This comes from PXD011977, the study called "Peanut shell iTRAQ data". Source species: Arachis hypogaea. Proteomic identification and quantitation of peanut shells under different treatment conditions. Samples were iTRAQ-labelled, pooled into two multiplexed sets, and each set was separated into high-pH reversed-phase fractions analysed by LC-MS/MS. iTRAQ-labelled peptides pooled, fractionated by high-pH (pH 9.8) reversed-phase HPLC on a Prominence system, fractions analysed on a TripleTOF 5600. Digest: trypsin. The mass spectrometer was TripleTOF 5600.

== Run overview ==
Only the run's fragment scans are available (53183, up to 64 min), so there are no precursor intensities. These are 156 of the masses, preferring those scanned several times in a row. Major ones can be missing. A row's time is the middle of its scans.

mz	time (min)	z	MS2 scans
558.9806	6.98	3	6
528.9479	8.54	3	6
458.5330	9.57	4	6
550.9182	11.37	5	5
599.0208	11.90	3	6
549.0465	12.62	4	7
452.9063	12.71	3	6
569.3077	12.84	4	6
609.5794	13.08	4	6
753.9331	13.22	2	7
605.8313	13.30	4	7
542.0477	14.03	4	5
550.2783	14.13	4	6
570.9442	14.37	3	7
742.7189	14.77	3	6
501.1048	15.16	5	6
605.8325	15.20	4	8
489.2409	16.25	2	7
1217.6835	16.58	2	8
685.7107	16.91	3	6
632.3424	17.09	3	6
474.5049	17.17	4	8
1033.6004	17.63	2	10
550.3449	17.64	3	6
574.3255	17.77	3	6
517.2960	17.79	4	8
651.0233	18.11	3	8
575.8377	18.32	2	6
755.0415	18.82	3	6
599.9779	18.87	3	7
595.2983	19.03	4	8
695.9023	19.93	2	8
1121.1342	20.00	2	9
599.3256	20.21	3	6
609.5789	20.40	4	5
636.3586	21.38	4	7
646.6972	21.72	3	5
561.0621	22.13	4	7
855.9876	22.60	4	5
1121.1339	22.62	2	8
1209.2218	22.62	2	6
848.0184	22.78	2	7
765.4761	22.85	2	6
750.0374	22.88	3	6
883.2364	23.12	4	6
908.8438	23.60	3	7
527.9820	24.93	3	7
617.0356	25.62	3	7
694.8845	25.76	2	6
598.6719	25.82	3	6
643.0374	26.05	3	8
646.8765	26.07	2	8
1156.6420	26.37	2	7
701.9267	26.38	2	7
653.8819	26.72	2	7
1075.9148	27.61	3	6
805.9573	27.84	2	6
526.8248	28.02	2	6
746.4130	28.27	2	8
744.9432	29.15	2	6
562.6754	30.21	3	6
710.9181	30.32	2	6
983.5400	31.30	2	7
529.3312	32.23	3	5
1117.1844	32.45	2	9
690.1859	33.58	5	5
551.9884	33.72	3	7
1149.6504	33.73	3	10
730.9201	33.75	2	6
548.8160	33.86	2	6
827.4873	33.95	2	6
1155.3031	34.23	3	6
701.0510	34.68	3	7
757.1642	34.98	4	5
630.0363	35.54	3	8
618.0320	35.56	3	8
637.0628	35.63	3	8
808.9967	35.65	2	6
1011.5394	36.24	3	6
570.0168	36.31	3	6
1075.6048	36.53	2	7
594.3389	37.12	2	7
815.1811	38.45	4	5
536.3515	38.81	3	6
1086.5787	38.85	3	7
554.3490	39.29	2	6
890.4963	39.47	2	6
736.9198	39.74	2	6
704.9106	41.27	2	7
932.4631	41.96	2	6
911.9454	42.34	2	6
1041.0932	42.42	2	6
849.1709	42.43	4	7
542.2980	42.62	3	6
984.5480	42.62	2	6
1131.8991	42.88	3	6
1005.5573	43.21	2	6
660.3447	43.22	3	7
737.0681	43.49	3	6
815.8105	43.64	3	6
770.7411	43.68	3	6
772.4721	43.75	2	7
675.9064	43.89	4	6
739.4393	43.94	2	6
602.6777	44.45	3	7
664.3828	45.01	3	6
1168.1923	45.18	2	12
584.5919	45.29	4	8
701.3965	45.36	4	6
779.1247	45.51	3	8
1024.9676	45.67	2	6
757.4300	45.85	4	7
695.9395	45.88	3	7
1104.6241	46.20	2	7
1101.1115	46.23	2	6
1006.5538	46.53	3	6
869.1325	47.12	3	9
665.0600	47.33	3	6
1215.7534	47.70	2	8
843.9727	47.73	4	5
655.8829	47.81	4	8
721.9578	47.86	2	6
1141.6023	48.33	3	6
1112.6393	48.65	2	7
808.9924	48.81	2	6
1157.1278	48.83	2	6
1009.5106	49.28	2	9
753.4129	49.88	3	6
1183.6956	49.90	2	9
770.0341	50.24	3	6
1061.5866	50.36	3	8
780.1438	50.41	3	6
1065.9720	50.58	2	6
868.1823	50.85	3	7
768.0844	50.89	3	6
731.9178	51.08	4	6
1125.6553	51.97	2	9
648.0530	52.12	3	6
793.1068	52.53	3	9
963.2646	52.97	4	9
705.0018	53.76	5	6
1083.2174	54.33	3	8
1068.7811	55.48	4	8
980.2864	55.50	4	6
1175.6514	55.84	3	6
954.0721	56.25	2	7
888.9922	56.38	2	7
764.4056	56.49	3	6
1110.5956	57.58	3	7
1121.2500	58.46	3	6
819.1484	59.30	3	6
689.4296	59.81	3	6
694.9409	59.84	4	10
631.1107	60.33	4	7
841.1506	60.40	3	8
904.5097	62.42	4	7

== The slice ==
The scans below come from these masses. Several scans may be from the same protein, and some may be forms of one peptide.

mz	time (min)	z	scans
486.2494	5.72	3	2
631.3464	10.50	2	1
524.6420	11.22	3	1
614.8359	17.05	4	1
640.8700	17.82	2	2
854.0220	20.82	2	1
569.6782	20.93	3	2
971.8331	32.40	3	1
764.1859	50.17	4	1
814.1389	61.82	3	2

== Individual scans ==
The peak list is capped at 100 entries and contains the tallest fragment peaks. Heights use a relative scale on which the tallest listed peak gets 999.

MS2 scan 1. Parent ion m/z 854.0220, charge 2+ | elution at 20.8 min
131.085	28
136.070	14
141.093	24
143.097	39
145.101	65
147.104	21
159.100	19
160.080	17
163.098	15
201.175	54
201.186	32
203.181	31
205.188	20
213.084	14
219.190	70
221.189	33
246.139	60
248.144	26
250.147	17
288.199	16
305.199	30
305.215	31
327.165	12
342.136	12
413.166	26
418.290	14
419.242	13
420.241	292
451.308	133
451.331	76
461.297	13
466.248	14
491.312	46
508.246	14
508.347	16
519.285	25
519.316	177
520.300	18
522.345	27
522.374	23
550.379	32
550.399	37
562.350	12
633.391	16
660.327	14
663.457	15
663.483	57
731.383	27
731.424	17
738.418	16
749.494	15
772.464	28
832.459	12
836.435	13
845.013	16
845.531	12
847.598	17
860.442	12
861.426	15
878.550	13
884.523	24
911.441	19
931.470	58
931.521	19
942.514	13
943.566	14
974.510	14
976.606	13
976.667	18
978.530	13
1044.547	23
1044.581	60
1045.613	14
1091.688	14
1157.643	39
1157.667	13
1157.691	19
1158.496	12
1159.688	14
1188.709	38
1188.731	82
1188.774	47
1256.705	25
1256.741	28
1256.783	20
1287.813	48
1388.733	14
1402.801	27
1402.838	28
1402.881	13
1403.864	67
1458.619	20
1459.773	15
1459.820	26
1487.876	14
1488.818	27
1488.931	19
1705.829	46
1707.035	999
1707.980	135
Likeliest peptide: (itraq8)-DVPDEAILVK(itraq8) (0.99)
Assigned peaks:
550.379 → y2 +VK(itraq8)
663.483 → y3 +L
847.598 → y5 +AI
1188.709 → y8 +PDE
420.241 → b1 +(itraq8)-D
519.316 → b2 +V
731.383 → b4 +PD
860.442 → b5 +E
931.470 → b6 +A
1044.547 → b7 +I
1157.643 → b8 +L
1256.705 → b9 +V
491.312 → a2
845.013 → prec-H2O^2+
413.166 → int PDEA
305.215 → intact tag

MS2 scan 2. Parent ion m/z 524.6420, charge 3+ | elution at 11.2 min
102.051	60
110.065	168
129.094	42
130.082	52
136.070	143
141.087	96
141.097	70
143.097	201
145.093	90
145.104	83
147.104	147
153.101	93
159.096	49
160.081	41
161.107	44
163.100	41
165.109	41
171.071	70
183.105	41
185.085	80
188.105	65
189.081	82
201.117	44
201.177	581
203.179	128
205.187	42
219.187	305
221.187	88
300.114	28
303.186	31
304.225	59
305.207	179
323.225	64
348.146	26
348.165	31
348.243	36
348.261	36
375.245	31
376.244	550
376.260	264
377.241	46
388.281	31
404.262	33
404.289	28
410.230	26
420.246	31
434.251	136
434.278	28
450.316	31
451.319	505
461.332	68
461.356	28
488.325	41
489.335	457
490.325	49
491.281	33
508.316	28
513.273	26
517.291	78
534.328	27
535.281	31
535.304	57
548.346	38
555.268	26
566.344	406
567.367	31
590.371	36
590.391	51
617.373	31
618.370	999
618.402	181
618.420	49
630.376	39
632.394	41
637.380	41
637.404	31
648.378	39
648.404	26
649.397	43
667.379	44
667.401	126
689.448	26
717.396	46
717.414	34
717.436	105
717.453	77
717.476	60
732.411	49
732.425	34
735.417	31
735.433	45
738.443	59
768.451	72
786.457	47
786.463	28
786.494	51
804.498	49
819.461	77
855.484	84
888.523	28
Likeliest peptide: (itraq8)-ALEVSTTDK(itraq8) (0.99)
Assigned peaks:
451.319 → y1 +K(itraq8)
566.344 → y2 +D
667.401 → y3 +T
768.451 → y4 +T
855.484 → y5 +S
376.244 → b1 +(itraq8)-A
489.335 → b2 +L
618.370 → b3 +E
717.453 → b4 +V
786.463 → b5-H2O
348.261 → a1
461.332 → a2
590.391 → a3
689.448 → a4

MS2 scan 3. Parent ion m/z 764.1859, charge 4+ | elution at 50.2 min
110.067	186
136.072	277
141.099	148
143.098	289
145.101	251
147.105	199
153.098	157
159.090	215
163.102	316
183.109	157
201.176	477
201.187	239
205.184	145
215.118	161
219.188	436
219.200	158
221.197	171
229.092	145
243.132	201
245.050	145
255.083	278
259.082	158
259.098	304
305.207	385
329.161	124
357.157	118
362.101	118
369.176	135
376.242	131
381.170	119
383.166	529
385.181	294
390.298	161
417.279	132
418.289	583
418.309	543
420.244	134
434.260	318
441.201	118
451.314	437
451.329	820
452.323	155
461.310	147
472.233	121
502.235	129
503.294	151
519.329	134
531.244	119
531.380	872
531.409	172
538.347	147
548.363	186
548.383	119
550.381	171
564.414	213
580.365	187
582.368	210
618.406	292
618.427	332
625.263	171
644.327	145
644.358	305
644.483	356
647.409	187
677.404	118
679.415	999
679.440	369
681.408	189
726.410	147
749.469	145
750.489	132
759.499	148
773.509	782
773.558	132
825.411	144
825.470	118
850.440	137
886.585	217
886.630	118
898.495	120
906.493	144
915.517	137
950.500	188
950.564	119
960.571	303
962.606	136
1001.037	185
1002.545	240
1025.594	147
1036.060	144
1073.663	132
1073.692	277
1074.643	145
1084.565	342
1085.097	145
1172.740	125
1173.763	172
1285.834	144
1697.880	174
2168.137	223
Likeliest peptide: (itraq8)-IILELPAGMLDDDK(itraq8)GDFVGTAVR (0.90)
Assigned peaks:
503.294 → y5
677.404 → y10^2+
906.493 → y14^2+
2168.137 → y18
1084.565 → y18^2+
418.289 → b1 +(itraq8)-I
531.380 → b2 +I
773.509 → b4 +LE
886.585 → b5 +L
390.298 → a1

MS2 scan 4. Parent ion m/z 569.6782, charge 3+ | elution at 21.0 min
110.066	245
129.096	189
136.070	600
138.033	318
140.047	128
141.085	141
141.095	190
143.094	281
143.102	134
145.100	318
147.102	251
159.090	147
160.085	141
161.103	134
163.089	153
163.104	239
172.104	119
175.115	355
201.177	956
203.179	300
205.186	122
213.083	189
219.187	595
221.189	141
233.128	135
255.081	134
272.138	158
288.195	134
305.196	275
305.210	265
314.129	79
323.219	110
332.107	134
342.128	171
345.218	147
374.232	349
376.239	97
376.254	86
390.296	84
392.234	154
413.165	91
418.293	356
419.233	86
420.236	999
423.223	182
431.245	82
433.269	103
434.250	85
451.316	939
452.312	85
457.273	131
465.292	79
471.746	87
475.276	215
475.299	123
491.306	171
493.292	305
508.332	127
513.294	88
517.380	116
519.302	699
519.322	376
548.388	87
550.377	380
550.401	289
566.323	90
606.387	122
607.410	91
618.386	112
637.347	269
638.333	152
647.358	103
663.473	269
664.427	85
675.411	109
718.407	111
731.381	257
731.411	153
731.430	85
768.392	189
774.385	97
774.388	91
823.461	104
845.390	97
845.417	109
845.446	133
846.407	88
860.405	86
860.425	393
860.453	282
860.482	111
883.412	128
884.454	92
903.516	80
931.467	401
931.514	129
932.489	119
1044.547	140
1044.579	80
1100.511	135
The same neutral mass as scan 1, at another charge and at about the same time. Recurring here: that scan's b1, b4, b5, b6, b7, y2 and y3.
Likeliest peptide: (itraq8)-DVPDEAILVK(itraq8) (0.99)
Assigned peaks:
451.316 → y1 +K(itraq8)
550.377 → y2 +V
663.473 → y3 +L
420.236 → b1 +(itraq8)-D
519.302 → b2 +V
731.381 → b4 +PD
860.425 → b5 +E
931.467 → b6 +A
1044.547 → b7 +I
491.306 → a2
342.128 → int PDE
413.165 → int PDEA
305.210 → intact tag

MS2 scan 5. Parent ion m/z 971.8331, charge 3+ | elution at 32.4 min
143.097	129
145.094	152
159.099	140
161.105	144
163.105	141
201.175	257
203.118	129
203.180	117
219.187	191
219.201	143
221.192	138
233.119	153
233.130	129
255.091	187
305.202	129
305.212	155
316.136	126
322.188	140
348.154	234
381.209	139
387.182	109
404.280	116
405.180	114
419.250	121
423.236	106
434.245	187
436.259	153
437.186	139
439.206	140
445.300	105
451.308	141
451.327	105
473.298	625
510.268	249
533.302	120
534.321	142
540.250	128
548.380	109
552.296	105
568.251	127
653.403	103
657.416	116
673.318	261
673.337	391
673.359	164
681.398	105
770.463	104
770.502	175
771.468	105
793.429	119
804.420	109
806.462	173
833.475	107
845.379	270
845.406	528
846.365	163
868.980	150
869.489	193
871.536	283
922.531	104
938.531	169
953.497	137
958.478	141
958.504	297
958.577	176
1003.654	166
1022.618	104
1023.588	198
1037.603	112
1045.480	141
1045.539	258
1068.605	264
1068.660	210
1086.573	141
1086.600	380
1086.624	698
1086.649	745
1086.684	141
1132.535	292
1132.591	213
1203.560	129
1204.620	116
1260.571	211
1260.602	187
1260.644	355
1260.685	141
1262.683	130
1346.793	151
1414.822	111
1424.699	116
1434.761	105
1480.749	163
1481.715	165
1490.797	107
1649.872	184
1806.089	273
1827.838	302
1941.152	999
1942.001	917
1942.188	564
Likeliest peptide: (itraq8)-PAPSLTSQPYSGYGASSLGDYSTFR (0.99)
Assigned peaks:
322.188 → y2 +FR
423.236 → y3 +T
510.268 → y4 +S
673.337 → y5 +Y
845.379 → y7 +GD
958.478 → y8 +L
1045.480 → y9 +S
1132.535 → y10 +S
1203.560 → y11 +A
1260.571 → y12 +G
1827.838 → y17
473.298 → b2 +(itraq8)-PA
770.463 → b5 +PSL
871.536 → b6 +T
1086.600 → b8 +SQ
1490.797 → b12
203.118 → y3-H2O^2+
1068.605 → b8-H2O
445.300 → a2
348.154 → int PYS
405.180 → int PYSG
305.212 → intact tag
771.468 → b5 13C

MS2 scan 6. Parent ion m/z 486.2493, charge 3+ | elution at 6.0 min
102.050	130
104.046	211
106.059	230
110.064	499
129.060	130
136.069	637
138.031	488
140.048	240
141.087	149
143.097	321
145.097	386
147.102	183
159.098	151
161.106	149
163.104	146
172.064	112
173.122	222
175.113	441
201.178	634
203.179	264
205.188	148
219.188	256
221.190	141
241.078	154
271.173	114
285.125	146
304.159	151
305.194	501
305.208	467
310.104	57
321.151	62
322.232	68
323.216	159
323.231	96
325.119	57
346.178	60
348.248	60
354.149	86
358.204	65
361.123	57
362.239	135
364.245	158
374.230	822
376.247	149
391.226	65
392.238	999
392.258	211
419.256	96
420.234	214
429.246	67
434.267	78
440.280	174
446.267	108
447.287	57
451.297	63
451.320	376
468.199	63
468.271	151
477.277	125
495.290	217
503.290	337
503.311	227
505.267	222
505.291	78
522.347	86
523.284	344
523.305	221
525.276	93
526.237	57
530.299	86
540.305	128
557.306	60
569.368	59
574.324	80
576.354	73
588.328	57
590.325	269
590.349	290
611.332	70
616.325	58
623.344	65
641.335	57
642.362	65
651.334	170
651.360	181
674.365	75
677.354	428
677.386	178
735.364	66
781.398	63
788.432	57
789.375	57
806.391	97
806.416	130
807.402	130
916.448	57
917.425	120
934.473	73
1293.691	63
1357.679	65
Likeliest peptide: (itraq8)-SMQESSGASIR (0.99)
Assigned peaks:
446.267 → y4
503.290 → y5 +G
590.325 → y6 +S
677.354 → y7 +S
806.391 → y8 +E
934.473 → y9 +Q
392.238 → b1 +(itraq8)-S
523.284 → b2 +M
651.334 → b3 +Q
271.173 → y2-NH3
358.204 → y3-NH3
429.246 → y4-NH3
789.375 → y8-NH3
916.448 → y9-H2O
917.425 → y9-NH3
505.267 → b2-H2O
364.245 → a1
495.290 → a2
623.344 → a3
305.208 → intact tag

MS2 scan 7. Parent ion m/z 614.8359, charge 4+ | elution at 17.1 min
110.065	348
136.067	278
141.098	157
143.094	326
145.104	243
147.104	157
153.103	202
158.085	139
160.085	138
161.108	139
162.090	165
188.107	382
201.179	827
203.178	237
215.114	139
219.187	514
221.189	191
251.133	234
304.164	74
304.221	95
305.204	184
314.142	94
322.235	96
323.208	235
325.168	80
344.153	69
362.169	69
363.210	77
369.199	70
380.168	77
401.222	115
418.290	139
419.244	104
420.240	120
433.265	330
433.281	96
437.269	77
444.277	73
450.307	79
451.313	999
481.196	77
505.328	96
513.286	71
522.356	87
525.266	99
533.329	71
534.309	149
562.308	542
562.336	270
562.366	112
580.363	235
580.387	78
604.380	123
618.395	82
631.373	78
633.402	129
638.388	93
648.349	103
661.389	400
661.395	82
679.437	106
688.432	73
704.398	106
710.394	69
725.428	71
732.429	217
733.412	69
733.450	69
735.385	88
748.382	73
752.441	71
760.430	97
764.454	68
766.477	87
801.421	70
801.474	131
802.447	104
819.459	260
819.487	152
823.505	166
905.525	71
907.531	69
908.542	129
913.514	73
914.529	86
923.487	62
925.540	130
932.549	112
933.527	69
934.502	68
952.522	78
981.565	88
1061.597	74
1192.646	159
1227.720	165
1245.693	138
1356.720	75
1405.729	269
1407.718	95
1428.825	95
Likeliest peptide: (itraq8)-QEVASLQNATSAEGSVEK(itraq8) (0.99)
Assigned peaks:
451.313 → y1 +K(itraq8)
580.363 → y2 +E
679.437 → y3 +V
766.477 → y4 +S
823.505 → y5 +G
952.522 → y6 +E
433.265 → b1 +(itraq8)-Q
562.308 → b2 +E
661.389 → b3 +V
732.429 → b4 +A
819.459 → b5 +S
932.549 → b6 +L
1245.693 → b9 +QNA
562.366 → y2-H2O
934.502 → y6-H2O
802.447 → b5-NH3
914.529 → b6-H2O
534.309 → a2
633.402 → a3

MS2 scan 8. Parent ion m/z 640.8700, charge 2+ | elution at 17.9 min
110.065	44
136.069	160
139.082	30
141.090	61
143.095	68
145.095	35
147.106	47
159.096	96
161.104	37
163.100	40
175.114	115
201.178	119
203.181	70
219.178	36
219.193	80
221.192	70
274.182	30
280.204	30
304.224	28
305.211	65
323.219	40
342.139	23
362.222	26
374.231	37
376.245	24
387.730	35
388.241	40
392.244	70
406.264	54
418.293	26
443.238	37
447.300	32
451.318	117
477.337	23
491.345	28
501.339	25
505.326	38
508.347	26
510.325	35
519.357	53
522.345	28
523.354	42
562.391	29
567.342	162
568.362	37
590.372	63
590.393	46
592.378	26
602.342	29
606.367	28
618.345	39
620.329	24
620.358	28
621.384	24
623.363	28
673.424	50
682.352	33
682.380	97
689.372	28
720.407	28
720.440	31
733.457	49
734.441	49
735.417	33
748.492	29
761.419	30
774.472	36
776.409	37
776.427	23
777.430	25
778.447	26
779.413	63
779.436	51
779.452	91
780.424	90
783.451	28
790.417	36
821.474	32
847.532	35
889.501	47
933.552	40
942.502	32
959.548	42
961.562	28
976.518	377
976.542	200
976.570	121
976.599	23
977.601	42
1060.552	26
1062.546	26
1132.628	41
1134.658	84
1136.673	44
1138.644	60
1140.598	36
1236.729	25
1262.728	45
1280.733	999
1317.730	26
Likeliest peptide: (itraq8)-SISATGWVR (0.90)
Assigned peaks:
274.182 → y2 +VR
618.345 → y5 +TGW
689.372 → y6 +A
776.409 → y7 +S
889.501 → y8 +I
392.244 → b1 +(itraq8)-S
505.326 → b2 +I
821.474 → b6
443.238 → y3-NH3
477.337 → a2
1280.733 → prec
305.211 → intact tag

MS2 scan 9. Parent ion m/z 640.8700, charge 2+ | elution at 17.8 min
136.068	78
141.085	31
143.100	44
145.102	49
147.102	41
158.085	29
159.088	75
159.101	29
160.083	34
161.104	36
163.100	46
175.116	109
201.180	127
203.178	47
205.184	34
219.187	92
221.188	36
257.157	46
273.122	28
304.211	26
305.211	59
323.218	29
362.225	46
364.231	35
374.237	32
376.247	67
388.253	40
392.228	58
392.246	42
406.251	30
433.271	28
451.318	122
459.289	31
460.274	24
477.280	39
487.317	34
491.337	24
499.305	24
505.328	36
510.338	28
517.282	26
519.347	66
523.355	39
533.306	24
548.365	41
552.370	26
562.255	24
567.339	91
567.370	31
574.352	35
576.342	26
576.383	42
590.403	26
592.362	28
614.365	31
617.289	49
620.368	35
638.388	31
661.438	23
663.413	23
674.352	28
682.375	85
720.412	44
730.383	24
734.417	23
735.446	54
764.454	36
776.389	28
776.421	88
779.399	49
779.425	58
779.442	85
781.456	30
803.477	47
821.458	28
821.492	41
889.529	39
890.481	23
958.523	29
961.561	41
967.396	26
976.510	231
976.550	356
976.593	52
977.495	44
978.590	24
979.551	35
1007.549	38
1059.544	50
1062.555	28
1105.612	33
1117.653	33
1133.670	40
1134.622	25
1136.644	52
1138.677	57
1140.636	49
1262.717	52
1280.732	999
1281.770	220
The same precursor as scan 8 and at about the same time. Recurring here: that scan's b1, b2 and b6.
Likeliest peptide: (itraq8)-SISATGWVR (0.90)
Assigned peaks:
175.116 → y1 +R
460.274 → y3 +WV
517.282 → y4 +G
392.246 → b1 +(itraq8)-S
505.328 → b2 +I
592.362 → b3 +S
764.454 → b5 +AT
821.458 → b6 +G
1007.549 → b7 +W
257.157 → y2-NH3
487.317 → b2-H2O
574.352 → b3-H2O
979.551 → a7
1280.732 → prec
305.211 → intact tag

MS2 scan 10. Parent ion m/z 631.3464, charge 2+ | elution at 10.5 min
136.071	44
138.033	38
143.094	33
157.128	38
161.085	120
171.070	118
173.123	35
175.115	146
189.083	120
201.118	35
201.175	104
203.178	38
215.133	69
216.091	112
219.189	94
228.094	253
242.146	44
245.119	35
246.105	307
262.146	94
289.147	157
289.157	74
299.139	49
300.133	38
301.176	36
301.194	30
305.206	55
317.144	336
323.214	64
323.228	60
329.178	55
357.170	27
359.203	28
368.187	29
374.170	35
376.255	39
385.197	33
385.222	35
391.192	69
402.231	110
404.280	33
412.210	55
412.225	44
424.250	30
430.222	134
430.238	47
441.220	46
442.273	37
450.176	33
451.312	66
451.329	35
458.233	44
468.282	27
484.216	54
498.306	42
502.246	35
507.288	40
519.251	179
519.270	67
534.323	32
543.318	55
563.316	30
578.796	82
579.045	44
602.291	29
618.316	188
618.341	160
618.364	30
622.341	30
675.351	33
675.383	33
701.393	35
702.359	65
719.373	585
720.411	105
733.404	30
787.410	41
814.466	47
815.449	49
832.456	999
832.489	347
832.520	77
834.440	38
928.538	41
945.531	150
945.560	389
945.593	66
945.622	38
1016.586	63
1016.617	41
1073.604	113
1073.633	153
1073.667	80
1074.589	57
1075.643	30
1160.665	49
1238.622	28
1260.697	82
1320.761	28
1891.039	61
Likeliest peptide: TSGAILTVQESR (0.99)
Assigned peaks:
175.115 → y1 +R
262.146 → y2 +S
391.192 → y3 +E
519.251 → y4 +Q
618.316 → y5 +V
719.373 → y6 +T
832.456 → y7 +L
945.531 → y8 +I
1016.586 → y9 +A
1073.604 → y10 +G
189.083 → b2 +TS
246.105 → b3 +G
317.144 → b4 +A
430.222 → b5 +I
543.318 → b6 +L
245.119 → y2-NH3
374.170 → y3-NH3
228.094 → b3-H2O
299.139 → b4-H2O
412.225 → b5-H2O
289.147 → a4
402.231 → a5
622.341 → prec-H2O^2+
242.146 → int GAI
329.178 → int TVQ

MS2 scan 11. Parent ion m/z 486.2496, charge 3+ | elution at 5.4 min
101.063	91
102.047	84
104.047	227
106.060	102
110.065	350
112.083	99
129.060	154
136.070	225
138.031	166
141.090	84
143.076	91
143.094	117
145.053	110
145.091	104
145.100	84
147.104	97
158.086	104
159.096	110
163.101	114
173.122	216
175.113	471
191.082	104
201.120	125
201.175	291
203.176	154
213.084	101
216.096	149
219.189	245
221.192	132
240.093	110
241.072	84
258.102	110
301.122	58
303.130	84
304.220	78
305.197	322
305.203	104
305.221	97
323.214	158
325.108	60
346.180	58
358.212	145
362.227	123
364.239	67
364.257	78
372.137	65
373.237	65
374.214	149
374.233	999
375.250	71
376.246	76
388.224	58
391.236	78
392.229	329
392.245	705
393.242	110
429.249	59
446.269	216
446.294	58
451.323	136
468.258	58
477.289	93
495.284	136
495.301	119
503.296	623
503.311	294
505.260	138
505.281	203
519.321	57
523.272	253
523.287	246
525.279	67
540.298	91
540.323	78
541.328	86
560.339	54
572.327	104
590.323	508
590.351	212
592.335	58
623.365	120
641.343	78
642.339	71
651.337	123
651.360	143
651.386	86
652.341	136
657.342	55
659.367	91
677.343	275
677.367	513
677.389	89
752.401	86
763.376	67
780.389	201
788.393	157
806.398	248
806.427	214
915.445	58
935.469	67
Same precursor as scan 6. The peaks in common include that scan's b1, b2, b3, y4, y5, y6, y7 and y8.
Likeliest peptide: (itraq8)-SMQESSGASIR (0.99)
Assigned peaks:
446.269 → y4
503.296 → y5 +G
590.323 → y6 +S
677.367 → y7 +S
806.398 → y8 +E
392.245 → b1 +(itraq8)-S
523.287 → b2 +M
651.337 → b3 +Q
780.389 → b4 +E
358.212 → y3-NH3
429.249 → y4-NH3
788.393 → y8-H2O
505.281 → b2-H2O
495.284 → a2
216.096 → int SGA
303.130 → int SSGA

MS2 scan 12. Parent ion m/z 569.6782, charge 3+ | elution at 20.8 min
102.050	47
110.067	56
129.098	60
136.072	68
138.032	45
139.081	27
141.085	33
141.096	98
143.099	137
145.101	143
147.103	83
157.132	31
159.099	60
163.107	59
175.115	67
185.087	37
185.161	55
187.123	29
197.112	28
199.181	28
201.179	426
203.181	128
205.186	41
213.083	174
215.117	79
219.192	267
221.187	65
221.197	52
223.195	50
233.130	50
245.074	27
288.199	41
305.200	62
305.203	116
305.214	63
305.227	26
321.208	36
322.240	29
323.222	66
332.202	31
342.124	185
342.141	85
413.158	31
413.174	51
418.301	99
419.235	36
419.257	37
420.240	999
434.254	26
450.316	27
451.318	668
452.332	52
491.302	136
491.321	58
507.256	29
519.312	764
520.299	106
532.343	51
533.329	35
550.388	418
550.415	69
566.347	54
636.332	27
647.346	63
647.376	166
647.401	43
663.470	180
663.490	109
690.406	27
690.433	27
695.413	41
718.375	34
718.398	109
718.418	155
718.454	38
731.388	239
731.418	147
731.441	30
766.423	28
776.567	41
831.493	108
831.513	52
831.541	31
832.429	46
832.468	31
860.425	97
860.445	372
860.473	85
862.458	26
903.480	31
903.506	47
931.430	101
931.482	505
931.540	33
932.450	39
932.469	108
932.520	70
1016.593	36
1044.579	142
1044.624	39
The same precursor as scan 4 and at about the same time. Shared peaks include scan 4's b1, b2, b4, b5, y1, y2 and y3.
Likeliest peptide: (itraq8)-DVPDEAILVK(itraq8) (0.99)
Assigned peaks:
451.318 → y1 +K(itraq8)
550.388 → y2 +V
663.470 → y3 +L
420.240 → b1 +(itraq8)-D
519.312 → b2 +V
731.388 → b4 +PD
860.425 → b5 +E
305.214 → intact tag

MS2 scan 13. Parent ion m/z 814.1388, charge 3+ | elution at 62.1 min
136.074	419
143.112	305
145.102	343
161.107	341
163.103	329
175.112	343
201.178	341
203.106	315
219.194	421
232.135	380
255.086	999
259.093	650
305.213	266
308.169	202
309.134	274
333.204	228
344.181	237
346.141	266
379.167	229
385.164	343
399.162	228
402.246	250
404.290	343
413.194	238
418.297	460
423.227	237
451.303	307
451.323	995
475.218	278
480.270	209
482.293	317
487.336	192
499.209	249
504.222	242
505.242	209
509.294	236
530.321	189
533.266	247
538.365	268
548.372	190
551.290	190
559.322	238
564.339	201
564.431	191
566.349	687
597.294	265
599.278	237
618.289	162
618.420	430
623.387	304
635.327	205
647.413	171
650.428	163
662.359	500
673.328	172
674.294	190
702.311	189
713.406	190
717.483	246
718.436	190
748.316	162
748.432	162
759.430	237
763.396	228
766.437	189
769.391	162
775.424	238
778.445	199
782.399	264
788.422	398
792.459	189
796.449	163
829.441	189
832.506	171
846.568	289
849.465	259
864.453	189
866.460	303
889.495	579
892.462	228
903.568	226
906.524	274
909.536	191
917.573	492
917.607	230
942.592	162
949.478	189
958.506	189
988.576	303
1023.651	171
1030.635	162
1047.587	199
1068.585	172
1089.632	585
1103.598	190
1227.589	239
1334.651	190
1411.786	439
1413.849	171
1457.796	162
Likeliest peptide: (itraq8)-ISLVEALTGYTVNLTTLDGR (0.90)
Assigned peaks:
662.359 → y6
775.424 → y7 +L
418.297 → b1 +(itraq8)-I
618.420 → b3 +SL
717.483 → b4 +V
917.573 → b6 +EA
1030.635 → b7 +L
136.074 → imm Y
305.213 → intact tag

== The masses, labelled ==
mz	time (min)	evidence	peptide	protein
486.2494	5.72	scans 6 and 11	(itraq8)-SMQESSGASIR	K Homology domain-containing protein (A0A444ZHP8)
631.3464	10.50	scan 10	TSGAILTVQESR	K Homology domain-containing protein (A0A444ZHP8)
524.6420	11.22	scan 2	(itraq8)-ALEVSTTDK(itraq8)	ABC transporter domain-containing protein (A0A445B841)
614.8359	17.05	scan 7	(itraq8)-QEVASLQNATSAEGSVEK(itraq8)	ABC transporter domain-containing protein (A0A445B841)
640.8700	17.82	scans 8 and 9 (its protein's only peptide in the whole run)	(itraq8)-SISATGWVR	Peptide N-acetyl-beta-D-glucosaminyl asparaginase amidase A N-terminal domain-containing protein (A0A445DYP0) (rests on one peptide)
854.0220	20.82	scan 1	(itraq8)-DVPDEAILVK(itraq8)	Glucose-6-phosphate 1-dehydrogenase (A0A445CN56)
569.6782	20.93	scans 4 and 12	(itraq8)-DVPDEAILVK(itraq8)	Glucose-6-phosphate 1-dehydrogenase (A0A445CN56)
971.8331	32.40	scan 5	(itraq8)-PAPSLTSQPYSGYGASSLGDYSTFR	K Homology domain-containing protein (A0A444ZHP8)
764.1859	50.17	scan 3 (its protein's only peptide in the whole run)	(itraq8)-IILELPAGMLDDDK(itraq8)GDFVGTAVR	Nudix hydrolase domain-containing protein (A0A445ER95) (rests on one peptide)
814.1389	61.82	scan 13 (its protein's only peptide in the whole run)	(itraq8)-ISLVEALTGYTVNLTTLDGR	J domain-containing protein (A0A445BXJ2) (rests on one peptide)

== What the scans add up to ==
- Scans 2 and 7: 2 peptides of ABC transporter domain-containing protein (Ahy_A10g049890, A0A445B841). These scans cover residues 104-112 and 255-272 of its 729 residues.
- Scans 5, 6, 10 and 11: 3 peptides of K Homology domain-containing protein (Ahy_B04g070558, A0A444ZHP8). These scans cover residues 161-171, 342-353 and 447-471 of its 472 residues.